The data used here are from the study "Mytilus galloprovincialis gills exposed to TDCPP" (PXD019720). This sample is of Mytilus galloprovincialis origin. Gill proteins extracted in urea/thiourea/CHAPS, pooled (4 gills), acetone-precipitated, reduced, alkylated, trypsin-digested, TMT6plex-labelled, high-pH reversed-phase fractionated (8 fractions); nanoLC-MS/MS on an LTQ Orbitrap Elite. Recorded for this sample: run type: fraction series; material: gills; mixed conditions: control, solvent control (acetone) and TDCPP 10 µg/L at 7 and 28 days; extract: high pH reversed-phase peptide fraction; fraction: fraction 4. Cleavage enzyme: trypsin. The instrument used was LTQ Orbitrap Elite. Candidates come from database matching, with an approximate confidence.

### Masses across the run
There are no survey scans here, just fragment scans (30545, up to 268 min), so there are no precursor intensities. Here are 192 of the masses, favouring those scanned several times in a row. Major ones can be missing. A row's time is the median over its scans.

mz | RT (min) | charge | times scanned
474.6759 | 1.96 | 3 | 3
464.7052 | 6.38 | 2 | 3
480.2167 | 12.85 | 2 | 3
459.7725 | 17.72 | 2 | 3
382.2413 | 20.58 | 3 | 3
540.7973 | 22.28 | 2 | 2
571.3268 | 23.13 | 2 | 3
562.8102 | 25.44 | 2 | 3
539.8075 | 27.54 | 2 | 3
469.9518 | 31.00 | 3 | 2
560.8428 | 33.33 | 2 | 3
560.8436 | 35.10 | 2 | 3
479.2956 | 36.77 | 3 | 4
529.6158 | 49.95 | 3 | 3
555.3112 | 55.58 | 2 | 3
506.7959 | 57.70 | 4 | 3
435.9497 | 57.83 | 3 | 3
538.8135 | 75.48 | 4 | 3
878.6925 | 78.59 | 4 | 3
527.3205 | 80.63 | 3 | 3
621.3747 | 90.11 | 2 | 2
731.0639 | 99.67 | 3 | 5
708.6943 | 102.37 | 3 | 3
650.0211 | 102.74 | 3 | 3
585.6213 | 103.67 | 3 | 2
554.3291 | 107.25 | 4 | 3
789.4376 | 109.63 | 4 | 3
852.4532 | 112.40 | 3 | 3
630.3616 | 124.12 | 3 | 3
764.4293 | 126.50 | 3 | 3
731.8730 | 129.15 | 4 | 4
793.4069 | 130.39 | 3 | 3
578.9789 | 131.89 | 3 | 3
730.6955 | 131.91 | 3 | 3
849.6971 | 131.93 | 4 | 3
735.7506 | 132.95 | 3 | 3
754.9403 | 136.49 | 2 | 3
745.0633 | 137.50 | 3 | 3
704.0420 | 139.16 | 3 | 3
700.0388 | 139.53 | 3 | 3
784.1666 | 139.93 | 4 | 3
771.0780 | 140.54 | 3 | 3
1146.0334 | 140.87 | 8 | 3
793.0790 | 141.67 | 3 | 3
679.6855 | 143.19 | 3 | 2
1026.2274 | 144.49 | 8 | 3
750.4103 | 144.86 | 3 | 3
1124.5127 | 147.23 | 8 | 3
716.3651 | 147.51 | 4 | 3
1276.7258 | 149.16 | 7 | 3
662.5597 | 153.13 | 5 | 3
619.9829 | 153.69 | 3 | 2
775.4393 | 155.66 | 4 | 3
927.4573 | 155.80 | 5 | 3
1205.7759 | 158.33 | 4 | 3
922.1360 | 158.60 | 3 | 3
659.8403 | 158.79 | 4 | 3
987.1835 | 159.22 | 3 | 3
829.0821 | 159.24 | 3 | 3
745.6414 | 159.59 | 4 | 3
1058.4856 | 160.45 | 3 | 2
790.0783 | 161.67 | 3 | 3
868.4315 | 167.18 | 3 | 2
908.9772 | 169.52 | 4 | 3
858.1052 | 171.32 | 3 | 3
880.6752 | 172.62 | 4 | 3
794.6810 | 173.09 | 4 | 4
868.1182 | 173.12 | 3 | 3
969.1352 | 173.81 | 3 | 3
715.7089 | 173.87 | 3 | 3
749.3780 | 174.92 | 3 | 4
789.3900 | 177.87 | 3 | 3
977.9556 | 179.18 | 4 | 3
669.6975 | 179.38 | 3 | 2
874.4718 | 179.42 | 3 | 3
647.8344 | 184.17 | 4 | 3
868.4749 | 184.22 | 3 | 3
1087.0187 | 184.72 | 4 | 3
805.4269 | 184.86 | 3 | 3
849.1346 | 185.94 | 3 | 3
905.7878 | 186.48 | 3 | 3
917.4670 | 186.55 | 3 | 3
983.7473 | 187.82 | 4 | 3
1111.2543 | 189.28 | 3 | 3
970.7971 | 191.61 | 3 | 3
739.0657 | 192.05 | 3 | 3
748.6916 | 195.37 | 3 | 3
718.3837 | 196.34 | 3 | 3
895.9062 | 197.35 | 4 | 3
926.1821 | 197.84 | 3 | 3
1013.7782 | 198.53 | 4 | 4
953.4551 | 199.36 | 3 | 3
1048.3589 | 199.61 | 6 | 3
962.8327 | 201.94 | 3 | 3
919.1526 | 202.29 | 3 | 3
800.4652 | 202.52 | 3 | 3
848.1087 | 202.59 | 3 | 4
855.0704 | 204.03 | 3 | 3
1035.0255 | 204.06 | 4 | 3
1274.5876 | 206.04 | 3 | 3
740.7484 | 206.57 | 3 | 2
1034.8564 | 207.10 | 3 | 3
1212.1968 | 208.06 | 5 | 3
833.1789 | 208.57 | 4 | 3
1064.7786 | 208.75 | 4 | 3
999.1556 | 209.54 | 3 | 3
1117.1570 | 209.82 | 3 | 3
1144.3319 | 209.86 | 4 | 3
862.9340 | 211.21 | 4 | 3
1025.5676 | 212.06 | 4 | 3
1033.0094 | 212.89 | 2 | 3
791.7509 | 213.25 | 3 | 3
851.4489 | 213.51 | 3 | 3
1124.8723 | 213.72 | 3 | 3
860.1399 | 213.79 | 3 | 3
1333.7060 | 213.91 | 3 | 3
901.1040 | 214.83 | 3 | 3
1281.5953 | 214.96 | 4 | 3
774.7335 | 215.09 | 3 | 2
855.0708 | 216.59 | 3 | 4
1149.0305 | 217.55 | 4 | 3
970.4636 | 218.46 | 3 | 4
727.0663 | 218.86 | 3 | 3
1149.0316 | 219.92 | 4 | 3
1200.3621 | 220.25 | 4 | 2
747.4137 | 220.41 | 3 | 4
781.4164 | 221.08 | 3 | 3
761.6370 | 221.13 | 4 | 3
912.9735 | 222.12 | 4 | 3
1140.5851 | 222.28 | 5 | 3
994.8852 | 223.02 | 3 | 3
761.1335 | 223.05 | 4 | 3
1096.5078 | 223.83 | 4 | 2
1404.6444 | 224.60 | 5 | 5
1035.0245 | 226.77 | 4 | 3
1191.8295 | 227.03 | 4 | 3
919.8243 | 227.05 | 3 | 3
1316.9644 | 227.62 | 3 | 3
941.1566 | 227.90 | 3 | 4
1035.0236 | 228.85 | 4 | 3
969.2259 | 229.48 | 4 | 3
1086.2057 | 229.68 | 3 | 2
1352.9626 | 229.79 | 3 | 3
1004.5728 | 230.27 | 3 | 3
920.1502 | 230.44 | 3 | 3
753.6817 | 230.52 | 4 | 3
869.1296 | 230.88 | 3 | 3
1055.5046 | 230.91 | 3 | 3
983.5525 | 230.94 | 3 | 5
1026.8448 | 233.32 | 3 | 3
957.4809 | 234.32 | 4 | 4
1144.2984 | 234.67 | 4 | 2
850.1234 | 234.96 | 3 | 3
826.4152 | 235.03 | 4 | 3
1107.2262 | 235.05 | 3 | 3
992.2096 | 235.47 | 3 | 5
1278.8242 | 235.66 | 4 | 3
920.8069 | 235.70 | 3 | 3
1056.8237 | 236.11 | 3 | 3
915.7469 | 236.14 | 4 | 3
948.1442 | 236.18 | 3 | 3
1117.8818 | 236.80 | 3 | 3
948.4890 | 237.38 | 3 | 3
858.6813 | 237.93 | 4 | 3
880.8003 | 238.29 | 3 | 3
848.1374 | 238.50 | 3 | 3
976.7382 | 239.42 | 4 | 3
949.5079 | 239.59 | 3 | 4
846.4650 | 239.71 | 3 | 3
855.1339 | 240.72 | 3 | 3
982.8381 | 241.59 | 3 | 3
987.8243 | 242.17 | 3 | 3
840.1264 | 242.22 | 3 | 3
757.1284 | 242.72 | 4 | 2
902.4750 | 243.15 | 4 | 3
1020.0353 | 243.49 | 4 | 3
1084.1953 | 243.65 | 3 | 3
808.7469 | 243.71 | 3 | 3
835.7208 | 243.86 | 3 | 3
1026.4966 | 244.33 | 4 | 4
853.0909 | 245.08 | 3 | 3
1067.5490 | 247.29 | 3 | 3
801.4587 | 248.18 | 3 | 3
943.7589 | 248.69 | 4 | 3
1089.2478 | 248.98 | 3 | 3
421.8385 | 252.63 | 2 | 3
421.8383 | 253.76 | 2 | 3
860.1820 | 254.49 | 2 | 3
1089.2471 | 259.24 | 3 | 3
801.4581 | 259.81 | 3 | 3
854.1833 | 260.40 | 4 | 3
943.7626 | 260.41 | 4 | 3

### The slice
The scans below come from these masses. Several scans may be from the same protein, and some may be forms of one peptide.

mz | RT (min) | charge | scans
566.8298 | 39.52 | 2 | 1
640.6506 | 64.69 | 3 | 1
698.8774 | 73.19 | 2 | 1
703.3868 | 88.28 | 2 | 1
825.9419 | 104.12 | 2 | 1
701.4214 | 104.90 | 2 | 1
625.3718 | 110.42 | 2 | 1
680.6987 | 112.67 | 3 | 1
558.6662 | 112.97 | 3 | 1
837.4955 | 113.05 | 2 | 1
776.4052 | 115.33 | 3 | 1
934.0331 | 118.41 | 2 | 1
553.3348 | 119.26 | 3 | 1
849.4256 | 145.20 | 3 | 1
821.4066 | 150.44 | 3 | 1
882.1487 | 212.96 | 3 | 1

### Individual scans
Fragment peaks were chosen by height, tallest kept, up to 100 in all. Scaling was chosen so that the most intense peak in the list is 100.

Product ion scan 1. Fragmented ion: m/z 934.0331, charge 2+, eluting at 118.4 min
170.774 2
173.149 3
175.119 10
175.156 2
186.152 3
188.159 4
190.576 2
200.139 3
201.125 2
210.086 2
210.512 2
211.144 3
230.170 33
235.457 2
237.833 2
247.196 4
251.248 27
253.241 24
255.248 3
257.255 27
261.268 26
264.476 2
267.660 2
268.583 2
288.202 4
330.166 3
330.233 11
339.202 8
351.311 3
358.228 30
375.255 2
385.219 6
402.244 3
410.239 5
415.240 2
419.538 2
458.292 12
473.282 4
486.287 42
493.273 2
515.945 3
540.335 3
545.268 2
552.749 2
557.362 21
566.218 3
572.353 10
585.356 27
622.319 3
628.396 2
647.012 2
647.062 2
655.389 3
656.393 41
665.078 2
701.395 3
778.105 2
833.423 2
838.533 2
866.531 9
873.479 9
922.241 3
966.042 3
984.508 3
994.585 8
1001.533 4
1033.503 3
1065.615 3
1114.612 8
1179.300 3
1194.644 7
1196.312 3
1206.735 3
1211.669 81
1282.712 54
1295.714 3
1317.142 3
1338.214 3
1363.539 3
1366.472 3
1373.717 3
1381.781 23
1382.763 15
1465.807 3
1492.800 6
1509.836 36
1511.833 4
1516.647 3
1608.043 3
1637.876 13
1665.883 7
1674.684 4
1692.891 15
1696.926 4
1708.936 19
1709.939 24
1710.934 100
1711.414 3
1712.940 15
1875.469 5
Ranked matches: {"(tmt)-QQVAPLQATEVANIR": 0.99}
Peak assignments:
175.119	y1
288.202	y2
402.244	y3
473.282	y4
572.353	y5
701.395	y6
873.479	y8
1001.533	y9
1114.612	y10
1211.669	y11
1282.712	y12
1381.781	y13
1509.836	y14
358.228	b1
486.287	b2
585.356	b3
656.393	b4
866.531	b6
994.585	b7
1065.615	b8
1295.714	b10
1465.807	b12
385.219	y3-NH3
984.508	y9-NH3
1194.644	y11-NH3
1492.800	y14-NH3
330.233	a1
458.292	a2
557.362	a3
628.396	a4
838.533	a6
211.144	internal PL
330.166	internal TEV
339.202	internal PLQ
410.239	internal APLQ
230.170	cleaved tag

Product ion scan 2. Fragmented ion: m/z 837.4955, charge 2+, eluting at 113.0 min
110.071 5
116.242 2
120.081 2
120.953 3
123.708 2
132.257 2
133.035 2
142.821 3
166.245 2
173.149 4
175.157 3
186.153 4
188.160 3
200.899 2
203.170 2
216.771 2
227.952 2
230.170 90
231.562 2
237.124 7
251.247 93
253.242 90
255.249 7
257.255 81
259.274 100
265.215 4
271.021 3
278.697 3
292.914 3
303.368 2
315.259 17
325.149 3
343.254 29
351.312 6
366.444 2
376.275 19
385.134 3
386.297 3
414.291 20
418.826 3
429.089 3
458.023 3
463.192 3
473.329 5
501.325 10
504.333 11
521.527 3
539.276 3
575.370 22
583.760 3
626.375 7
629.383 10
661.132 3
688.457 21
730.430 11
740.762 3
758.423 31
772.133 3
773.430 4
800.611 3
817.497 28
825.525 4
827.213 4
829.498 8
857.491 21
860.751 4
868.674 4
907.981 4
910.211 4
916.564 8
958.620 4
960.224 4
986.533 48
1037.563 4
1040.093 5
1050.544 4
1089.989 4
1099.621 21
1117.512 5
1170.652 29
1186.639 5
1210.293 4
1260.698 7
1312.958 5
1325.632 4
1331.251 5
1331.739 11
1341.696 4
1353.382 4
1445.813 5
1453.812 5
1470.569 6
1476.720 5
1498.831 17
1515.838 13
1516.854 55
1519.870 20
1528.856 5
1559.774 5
Ranked matches: {"(tmt)-LASQEVELAQK(tmt)": 0.99}
Peak assignments:
376.275	y1
504.333	y2
575.370	y3
688.457	y4
817.497	y5
916.564	y6
1260.698	y9
1331.739	y10
343.254	b1
414.291	b2
501.325	b3
629.383	b4
758.423	b5
857.491	b6
986.533	b7
1099.621	b8
1170.652	b9
315.259	a1
386.297	a2
473.329	a3
730.430	a5
829.498	a6
230.170	cleaved tag

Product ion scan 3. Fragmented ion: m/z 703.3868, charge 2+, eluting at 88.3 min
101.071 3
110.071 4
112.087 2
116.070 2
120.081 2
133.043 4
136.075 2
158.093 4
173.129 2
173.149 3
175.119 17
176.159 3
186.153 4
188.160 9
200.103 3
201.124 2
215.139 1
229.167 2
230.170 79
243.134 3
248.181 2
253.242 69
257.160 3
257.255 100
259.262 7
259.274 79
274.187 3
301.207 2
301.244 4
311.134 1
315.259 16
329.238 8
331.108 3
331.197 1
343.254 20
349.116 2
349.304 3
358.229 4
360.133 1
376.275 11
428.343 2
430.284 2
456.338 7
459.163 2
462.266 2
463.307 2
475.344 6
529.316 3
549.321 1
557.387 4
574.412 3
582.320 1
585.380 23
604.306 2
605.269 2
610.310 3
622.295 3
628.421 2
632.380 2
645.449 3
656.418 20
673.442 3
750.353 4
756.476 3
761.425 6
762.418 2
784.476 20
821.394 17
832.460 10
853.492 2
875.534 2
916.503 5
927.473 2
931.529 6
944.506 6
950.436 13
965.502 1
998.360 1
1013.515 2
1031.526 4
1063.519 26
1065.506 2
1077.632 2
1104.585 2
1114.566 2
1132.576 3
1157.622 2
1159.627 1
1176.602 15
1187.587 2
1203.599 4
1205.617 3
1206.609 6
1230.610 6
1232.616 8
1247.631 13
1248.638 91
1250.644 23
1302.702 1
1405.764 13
Ranked matches: {"(tmt)-LLEAQC(cam)STVR": 0.99}
Peak assignments:
175.119	y1
274.187	y2
462.266	y4
622.295	y5
750.353	y6
821.394	y7
950.436	y8
1063.519	y9
343.254	b1
456.338	b2
585.380	b3
656.418	b4
784.476	b5
944.506	b6
1132.576	b8
158.093	y1-NH3
257.160	y2-NH3
605.269	y5-NH3
927.473	b6-NH3
1114.566	b8-H2O
315.259	a1
428.343	a2
557.387	a3
628.421	a4
756.476	a5
1104.585	a8
1405.764	precursor
331.108	internal C(cam)ST-H2O
349.116	internal C(cam)ST
360.133	internal AQC(cam)
101.071	immonium Q
112.087	immonium R-NH3
133.043	immonium C(cam)
230.170	cleaved tag
Probably mixed in: (tmt)-VTTTEAVVK(tmt)/2 at m/z 703.44, with y1 376.275, b2 430.284, y2 475.344, y3 574.412, b4 632.380, y4 645.449, b5 761.425, b6 832.460, y6 875.534, b7 931.529, y8 1077.632

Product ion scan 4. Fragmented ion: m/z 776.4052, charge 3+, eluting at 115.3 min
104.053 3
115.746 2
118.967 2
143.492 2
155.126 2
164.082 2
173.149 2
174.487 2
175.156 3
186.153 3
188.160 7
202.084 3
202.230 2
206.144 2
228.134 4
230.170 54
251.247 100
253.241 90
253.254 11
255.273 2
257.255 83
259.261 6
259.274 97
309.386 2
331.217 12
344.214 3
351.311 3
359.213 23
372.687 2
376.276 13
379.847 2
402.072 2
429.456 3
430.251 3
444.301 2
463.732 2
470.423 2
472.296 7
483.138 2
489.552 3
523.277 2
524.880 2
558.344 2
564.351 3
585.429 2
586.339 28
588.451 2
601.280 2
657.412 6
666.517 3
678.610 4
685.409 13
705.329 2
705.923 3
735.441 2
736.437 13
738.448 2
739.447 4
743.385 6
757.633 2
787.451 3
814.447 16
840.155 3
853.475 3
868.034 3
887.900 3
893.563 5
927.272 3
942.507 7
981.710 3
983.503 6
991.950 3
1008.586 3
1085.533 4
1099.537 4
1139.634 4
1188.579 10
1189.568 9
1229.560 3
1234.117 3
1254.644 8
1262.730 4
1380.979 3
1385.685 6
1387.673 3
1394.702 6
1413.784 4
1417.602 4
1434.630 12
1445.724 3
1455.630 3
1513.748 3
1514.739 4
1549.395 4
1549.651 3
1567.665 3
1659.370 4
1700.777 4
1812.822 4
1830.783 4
Ranked matches: {"(tmt)-EINVEQMDMDC(cam)K(tmt)K(tmt)": 0.99}
Peak assignments:
376.276	y1
893.563	y3
1008.586	y4
1139.634	y5
1254.644	y6
1385.685	y7
1513.748	y8
359.213	b1
472.296	b2
586.339	b3
685.409	b4
814.447	b5
942.507	b6
1188.579	b8
1434.630	b10
1417.602	b10-NH3
331.217	a1
444.301	a2
558.344	a3
657.412	a4
104.053	immonium M
230.170	cleaved tag
1514.739	y8 isotope

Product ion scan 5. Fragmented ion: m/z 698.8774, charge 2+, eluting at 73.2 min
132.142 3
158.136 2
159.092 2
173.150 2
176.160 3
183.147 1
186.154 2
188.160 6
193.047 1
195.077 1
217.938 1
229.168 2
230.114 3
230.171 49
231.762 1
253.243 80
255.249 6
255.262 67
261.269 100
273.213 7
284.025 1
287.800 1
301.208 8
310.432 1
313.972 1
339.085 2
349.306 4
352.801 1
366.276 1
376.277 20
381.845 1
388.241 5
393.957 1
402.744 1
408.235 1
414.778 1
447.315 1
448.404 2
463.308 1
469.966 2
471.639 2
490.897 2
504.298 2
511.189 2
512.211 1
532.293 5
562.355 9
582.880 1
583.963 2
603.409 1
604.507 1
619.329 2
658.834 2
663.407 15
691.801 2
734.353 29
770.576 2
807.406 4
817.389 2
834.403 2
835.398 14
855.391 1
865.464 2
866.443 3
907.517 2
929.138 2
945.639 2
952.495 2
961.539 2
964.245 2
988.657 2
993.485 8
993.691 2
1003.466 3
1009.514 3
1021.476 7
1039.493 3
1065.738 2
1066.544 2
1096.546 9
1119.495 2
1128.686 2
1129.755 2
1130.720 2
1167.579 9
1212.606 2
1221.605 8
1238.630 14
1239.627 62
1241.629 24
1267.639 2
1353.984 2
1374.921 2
Ranked matches: {"(tmt)-ASGSSDTWK(tmt)": 0.99}
Peak assignments:
376.277	y1
562.355	y2
663.407	y3
865.464	y5
952.495	y6
1009.514	y7
1096.546	y8
301.208	b1
388.241	b2
532.293	b4
619.329	b5
734.353	b6
835.398	b7
1021.476	b8
817.389	b7-H2O
1003.466	b8-H2O
273.213	a1
504.298	a4
807.406	a7
993.485	a8
159.092	immonium W
230.171	cleaved tag

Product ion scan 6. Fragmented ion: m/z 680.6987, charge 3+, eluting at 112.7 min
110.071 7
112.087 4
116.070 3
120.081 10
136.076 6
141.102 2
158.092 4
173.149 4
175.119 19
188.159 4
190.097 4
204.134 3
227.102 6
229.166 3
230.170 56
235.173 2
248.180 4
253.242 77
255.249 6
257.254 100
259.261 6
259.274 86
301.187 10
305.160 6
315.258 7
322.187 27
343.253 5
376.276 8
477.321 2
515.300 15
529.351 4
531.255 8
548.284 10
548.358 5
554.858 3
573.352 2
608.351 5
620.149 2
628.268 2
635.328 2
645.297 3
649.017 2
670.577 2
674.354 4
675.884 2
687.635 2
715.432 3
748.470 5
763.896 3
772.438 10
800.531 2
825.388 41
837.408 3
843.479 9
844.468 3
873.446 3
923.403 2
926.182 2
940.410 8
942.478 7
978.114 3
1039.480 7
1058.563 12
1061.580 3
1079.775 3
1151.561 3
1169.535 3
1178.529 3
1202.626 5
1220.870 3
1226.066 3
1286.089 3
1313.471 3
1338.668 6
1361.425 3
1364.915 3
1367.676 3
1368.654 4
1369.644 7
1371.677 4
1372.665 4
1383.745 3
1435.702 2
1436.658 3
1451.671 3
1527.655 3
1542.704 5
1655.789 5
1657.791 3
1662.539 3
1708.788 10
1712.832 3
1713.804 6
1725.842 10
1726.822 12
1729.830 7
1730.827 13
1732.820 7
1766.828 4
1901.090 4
Ranked matches: {"(tmt)-IGDK(tmt)EVDYNPEFR": 0.99}
Peak assignments:
175.119	y1
322.187	y2
548.284	y4
825.388	y6
940.410	y7
1039.480	y8
343.253	b1
515.300	b3
608.351	b7++
158.092	y1-NH3
305.160	y2-NH3
531.255	y4-NH3
645.297	y5-NH3
315.258	a1
112.087	immonium R-NH3
120.081	immonium F
136.076	immonium Y
230.170	cleaved tag

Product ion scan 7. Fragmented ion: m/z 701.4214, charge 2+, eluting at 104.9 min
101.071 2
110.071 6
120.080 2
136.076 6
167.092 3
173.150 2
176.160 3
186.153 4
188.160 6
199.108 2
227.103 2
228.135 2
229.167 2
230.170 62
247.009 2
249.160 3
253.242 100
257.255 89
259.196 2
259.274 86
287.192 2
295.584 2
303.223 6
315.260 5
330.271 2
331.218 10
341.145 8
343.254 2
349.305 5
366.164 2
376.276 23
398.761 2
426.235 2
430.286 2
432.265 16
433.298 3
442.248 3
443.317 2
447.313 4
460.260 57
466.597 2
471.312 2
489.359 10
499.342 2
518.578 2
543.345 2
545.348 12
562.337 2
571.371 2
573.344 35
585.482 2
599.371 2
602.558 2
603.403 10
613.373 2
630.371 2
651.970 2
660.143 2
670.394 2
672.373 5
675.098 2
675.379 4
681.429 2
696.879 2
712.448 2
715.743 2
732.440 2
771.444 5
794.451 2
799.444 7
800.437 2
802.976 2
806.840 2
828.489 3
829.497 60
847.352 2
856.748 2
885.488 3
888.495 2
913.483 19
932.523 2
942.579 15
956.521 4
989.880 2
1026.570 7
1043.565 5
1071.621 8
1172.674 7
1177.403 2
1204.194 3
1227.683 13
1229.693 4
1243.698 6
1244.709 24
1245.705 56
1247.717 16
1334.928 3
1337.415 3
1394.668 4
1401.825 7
Ranked matches: {"(tmt)-TELPENLK(tmt)": 0.99}
Peak assignments:
376.276	y1
489.359	y2
603.403	y3
732.440	y4
829.497	y5
942.579	y6
1071.621	y7
331.218	b1
460.260	b2
573.344	b3
670.394	b4
799.444	b5
913.483	b6
1026.570	b7
442.248	b2-H2O
303.223	a1
432.265	a2
545.348	a3
771.444	a5
885.488	a6
1401.825	precursor
341.145	internal PEN
230.170	cleaved tag

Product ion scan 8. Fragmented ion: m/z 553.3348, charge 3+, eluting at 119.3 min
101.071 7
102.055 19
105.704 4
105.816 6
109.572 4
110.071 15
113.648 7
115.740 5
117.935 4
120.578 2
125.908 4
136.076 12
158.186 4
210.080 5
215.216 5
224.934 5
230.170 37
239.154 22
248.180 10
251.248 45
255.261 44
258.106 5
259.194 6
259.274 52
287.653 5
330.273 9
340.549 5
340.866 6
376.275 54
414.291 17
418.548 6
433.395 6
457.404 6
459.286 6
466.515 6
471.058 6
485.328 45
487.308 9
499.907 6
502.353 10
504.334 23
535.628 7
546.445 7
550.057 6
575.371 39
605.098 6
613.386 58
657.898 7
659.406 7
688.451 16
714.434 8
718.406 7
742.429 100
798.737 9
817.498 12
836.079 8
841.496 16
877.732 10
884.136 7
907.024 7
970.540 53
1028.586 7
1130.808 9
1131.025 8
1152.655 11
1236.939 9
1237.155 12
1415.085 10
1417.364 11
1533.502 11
Ranked matches: {"(tmt)-LAAQEVELAQK(tmt)": 0.99}
Peak assignments:
376.275	y1
504.334	y2
575.371	y3
688.451	y4
817.498	y5
414.291	b2
485.328	b3
613.386	b4
742.429	b5
841.496	b6
970.540	b7
487.308	y2-NH3
1028.586	y7-NH3
714.434	a5
258.106	internal QE
101.071	immonium Q
102.055	immonium E
230.170	cleaved tag

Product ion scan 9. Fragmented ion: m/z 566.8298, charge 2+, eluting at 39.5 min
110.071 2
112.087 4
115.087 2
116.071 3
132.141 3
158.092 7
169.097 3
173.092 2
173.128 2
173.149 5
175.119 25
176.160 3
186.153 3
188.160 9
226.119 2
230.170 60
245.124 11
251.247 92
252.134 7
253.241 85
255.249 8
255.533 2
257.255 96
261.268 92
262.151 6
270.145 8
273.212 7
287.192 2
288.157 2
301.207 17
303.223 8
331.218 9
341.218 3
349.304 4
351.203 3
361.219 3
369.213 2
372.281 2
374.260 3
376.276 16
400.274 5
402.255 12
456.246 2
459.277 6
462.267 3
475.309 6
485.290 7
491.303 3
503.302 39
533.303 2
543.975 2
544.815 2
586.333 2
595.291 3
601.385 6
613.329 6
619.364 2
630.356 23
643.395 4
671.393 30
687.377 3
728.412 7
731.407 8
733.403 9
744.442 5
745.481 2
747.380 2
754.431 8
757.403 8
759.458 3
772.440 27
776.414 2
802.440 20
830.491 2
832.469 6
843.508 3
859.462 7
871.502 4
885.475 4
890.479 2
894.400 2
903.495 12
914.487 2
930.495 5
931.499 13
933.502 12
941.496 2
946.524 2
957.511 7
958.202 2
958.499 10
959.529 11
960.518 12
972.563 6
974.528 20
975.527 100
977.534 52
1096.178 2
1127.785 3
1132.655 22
Ranked matches: {"(tmt)-TATPATVSR": 0.99}
Peak assignments:
175.119	y1
262.151	y2
361.219	y3
462.267	y4
533.303	y5
630.356	y6
731.407	y7
802.440	y8
331.218	b1
402.255	b2
503.302	b3
671.393	b5
772.440	b6
871.502	b7
158.092	y1-NH3
245.124	y2-NH3
613.329	y6-NH3
485.290	b3-H2O
754.431	b6-H2O
303.223	a1
374.260	a2
475.309	a3
643.395	a5
744.442	a6
843.508	a7
1132.655	precursor
252.134	internal ATP-H2O
270.145	internal ATP
288.157	internal TVS
369.213	internal PATV
456.246	internal PATVS
112.087	immonium R-NH3
230.170	cleaved tag

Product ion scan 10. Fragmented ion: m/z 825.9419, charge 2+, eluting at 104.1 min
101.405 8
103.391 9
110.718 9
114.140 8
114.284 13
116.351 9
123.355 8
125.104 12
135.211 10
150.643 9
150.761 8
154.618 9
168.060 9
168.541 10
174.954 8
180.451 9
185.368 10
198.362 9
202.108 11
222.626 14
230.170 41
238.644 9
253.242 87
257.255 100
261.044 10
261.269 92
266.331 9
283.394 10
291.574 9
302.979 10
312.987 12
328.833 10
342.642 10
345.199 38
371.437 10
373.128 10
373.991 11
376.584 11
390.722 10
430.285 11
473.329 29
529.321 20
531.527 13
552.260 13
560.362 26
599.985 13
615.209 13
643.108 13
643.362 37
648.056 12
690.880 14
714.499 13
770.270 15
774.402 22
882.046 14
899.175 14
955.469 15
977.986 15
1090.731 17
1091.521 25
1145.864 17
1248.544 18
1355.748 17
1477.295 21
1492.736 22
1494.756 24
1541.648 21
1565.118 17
Ranked matches: {"(tmt)-DLANMTTDSPK(tmt)": 0.99}
Peak assignments:
473.329	y2
560.362	y3
345.199	b1
529.321	b3
643.362	b4
774.402	b5
1091.521	b8
430.285	a2
230.170	cleaved tag

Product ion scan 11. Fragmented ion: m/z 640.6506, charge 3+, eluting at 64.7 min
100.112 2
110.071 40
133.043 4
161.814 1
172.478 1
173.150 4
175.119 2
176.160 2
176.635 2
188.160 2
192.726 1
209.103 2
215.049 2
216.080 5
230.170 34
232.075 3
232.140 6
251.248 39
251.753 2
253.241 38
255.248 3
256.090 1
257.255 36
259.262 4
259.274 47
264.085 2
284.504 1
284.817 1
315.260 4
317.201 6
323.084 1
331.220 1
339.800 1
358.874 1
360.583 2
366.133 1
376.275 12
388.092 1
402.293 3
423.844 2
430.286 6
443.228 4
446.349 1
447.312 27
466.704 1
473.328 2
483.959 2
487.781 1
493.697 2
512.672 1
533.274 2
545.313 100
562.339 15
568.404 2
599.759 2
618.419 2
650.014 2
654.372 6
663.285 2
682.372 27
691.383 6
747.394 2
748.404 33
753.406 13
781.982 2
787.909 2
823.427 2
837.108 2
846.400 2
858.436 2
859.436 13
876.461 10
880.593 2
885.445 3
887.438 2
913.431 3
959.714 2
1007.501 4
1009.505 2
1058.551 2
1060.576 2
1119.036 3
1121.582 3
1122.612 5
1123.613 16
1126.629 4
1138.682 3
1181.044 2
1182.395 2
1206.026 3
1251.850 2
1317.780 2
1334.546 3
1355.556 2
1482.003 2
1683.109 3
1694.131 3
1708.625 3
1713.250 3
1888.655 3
Ranked matches: {"(tmt)-SIDHAC(cam)MQGEDAK(tmt)": 0.99}
Peak assignments:
376.275	y1
447.312	y2
562.339	y3
691.383	y4
748.404	y5
876.461	y6
1007.501	y7
317.201	b1
430.286	b2
545.313	b3
682.372	b4
753.406	b5
913.431	b6
859.436	y6-NH3
402.293	a2
654.372	a4
885.445	a6
209.103	internal HA
232.075	internal AC(cam)
110.071	immonium H
133.043	immonium C(cam)
230.170	cleaved tag

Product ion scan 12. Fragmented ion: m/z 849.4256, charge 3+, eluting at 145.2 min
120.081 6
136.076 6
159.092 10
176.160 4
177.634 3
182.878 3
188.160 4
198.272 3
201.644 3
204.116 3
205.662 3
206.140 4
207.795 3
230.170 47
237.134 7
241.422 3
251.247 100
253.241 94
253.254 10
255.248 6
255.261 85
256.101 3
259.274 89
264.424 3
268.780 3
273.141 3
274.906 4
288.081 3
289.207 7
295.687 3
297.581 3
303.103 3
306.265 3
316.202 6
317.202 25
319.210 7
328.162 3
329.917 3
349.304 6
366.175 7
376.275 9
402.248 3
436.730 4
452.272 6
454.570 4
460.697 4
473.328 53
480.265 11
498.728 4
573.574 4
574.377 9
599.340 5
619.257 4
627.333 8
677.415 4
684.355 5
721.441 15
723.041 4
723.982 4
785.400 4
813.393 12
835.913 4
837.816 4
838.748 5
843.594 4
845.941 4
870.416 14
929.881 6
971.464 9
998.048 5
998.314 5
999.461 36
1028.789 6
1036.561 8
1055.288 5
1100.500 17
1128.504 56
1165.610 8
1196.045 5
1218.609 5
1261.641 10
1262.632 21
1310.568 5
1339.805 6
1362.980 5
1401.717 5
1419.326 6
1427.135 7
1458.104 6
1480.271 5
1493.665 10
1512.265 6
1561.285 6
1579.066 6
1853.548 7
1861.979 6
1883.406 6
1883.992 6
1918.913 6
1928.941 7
Ranked matches: {"(tmt)-SYFGEGEEPREWEFTPK(tmt)": 0.99}
Peak assignments:
376.275	y1
473.328	y2
574.377	y3
721.441	y4
1036.561	y6
1165.610	y7
317.202	b1
480.265	b2
627.333	b3
684.355	b4
813.393	b5
870.416	b6
999.461	b7
1128.504	b8
1493.665	b11-NH3
289.207	a1
452.272	a2
599.340	a3
785.400	a5
971.464	a7
120.081	immonium F
136.076	immonium Y
159.092	immonium W
230.170	cleaved tag

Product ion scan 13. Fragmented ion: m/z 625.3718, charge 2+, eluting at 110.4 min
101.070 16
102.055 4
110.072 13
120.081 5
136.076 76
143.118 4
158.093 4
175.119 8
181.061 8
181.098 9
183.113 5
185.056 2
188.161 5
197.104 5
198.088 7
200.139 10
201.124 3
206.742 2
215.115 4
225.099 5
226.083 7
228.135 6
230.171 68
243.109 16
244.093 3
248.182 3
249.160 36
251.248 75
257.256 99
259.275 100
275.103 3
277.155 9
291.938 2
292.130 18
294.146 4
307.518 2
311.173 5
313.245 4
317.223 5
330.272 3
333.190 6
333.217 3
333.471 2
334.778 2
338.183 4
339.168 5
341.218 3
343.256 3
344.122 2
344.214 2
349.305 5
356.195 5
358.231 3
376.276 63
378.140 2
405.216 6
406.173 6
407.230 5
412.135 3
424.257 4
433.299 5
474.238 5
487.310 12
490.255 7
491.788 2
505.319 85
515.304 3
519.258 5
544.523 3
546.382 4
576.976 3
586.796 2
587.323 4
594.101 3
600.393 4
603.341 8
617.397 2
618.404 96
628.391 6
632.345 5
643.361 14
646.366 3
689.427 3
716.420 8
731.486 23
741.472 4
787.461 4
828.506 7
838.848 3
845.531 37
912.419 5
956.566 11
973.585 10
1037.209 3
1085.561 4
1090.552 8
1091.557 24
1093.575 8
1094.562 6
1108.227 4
Ranked matches: {"LYQNLLEK(tmt)": 0.99}
Peak assignments:
376.276	y1
505.319	y2
618.404	y3
731.486	y4
845.531	y5
973.585	y6
277.155	b2
405.216	b3
519.258	b4
632.345	b5
487.310	y2-H2O
600.393	y3-H2O
828.506	y5-NH3
956.566	y6-NH3
249.160	a2
341.218	internal NLL
356.195	internal QNL
406.173	internal YQN
101.070	immonium Q
102.055	immonium E
136.076	immonium Y
230.171	cleaved tag

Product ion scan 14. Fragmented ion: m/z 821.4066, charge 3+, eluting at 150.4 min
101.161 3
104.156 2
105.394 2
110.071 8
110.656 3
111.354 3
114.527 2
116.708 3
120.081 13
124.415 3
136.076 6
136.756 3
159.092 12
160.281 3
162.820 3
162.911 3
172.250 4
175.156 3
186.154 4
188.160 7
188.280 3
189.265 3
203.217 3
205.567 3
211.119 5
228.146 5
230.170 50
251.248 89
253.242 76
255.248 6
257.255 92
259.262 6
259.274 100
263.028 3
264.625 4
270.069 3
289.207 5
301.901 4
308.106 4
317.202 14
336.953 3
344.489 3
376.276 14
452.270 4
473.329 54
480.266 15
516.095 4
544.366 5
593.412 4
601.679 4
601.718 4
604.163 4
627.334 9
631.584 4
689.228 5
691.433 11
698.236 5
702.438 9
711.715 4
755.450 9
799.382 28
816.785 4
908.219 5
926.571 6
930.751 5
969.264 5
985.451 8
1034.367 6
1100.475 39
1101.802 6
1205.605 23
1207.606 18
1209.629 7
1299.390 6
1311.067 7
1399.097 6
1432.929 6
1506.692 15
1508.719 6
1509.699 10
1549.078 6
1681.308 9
Ranked matches: {"(tmt)-SYFGDGEDAREWEFAPK(tmt)": 0.99}
Peak assignments:
376.276	y1
473.329	y2
544.366	y3
691.433	y4
317.202	b1
480.266	b2
627.334	b3
799.382	b5
985.451	b7
1100.475	b8
289.207	a1
452.270	a2
120.081	immonium F
136.076	immonium Y
159.092	immonium W
230.170	cleaved tag

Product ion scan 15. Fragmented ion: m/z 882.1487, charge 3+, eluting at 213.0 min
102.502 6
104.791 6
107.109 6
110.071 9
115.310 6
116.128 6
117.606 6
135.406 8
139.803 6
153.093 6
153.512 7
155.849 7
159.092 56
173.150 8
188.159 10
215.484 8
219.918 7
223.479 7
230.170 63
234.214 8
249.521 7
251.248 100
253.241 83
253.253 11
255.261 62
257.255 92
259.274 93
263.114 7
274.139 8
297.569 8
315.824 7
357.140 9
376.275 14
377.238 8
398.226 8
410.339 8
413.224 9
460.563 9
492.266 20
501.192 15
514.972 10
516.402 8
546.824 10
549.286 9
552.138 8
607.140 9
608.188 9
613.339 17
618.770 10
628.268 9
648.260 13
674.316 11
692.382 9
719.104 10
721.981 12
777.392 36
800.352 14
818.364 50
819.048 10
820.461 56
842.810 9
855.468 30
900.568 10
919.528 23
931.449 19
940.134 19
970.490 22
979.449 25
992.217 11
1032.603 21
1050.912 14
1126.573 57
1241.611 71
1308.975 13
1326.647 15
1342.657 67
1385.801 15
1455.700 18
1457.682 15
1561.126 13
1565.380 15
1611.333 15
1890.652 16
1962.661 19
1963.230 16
Ranked matches: {"(tmt)-FDGIDSDFK(tmt)ELVSEVEK(tmt)": 0.99}
Peak assignments:
376.275	y1
820.461	y5
919.528	y6
1032.603	y7
377.238	b1
492.266	b2
549.286	b3
777.392	b5
979.449	b7
1126.573	b16-NH3++
230.170	cleaved tag

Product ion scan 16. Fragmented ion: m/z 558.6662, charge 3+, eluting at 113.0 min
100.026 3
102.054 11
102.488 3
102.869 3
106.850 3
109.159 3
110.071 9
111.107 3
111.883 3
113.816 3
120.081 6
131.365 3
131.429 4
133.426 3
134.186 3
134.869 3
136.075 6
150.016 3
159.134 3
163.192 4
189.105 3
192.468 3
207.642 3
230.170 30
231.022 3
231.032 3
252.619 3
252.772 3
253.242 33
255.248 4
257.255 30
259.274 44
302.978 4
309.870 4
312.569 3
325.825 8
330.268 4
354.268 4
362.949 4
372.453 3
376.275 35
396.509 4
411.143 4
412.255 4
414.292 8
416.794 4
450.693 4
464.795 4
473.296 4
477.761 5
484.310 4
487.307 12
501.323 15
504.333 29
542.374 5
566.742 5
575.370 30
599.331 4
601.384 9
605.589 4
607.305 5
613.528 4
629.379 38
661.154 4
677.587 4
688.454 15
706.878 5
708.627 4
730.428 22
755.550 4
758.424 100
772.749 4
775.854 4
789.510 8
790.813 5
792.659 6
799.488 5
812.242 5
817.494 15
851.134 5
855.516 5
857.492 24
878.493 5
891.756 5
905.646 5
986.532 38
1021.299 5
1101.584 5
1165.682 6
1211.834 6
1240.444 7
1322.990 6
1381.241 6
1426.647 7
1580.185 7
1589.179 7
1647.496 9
The same neutral mass as scan 2, in a different charge state and at about the same time. Shared peaks include scan 2's b5, b6, b7, y1, y2, y3, y4 and y5.
Ranked matches: {"(tmt)-LASQEVELAQK(tmt)": 0.99}
Peak assignments:
376.275	y1
504.333	y2
575.370	y3
688.454	y4
817.494	y5
414.292	b2
501.323	b3
629.379	b4
758.424	b5
857.492	b6
986.532	b7
487.307	y2-NH3
799.488	y5-H2O
601.384	a4
730.428	a5
102.054	immonium E
230.170	cleaved tag

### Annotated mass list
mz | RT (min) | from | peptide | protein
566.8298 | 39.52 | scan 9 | (tmt)-TATPATVSR | Dynein heavy chain, axonemal (A0A8B6DPS1)
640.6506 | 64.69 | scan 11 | (tmt)-SIDHAC(cam)MQGEDAK(tmt) | Dynein heavy chain, axonemal (A0A8B6DPS1)
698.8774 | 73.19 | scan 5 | (tmt)-ASGSSDTWK(tmt) | Dynein heavy chain, axonemal (A0A8B6DPS1)
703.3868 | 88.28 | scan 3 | (tmt)-LLEAQC(cam)STVR | a variant or close relative of Dynein heavy chain, axonemal (A0A8B6DPS1)
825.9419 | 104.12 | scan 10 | (tmt)-DLANMTTDSPK(tmt) | a variant or close relative of Dynein heavy chain, axonemal (A0A8B6DPS1)
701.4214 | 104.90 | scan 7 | (tmt)-TELPENLK(tmt) | Dynein heavy chain, axonemal (A0A8B6DPS1)
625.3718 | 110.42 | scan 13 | LYQNLLEK(tmt) | Dynein heavy chain, axonemal (A0A8B6DPS1)
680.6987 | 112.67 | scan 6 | (tmt)-IGDK(tmt)EVDYNPEFR | a variant or close relative of Dynein heavy chain, axonemal (A0A8B6DPS1)
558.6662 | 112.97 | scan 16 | (tmt)-LASQEVELAQK(tmt) | Dynein heavy chain, axonemal (A0A8B6DPS1)
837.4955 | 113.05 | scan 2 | (tmt)-LASQEVELAQK(tmt) | Dynein heavy chain, axonemal (A0A8B6DPS1)
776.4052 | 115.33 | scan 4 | (tmt)-EINVEQMDMDC(cam)K(tmt)K(tmt) | Dynein heavy chain, axonemal (A0A8B6DPS1)
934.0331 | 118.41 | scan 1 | (tmt)-QQVAPLQATEVANIR | Dynein heavy chain, axonemal (A0A8B6DPS1)
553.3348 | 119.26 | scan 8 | (tmt)-LAAQEVELAQK(tmt) | a variant or close relative of Dynein heavy chain, axonemal (A0A8B6DPS1)
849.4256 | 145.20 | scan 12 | (tmt)-SYFGEGEEPREWEFTPK(tmt) | Dynein heavy chain, axonemal (A0A8B6DPS1)
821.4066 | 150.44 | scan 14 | (tmt)-SYFGDGEDAREWEFAPK(tmt) | a variant or close relative of Dynein heavy chain, axonemal (A0A8B6DPS1)
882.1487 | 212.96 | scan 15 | (tmt)-FDGIDSDFK(tmt)ELVSEVEK(tmt) | Dynein heavy chain, axonemal (A0A8B6DPS1)

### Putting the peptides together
- Scans 1, 2, 3, 4, 5, 6, 7, 8, 9, 10, 11, 12, 13, 14, 15 and 16: 15 peptides of Dynein heavy chain, axonemal (MGAL_10B063050, A0A8B6DPS1) or of its close relatives.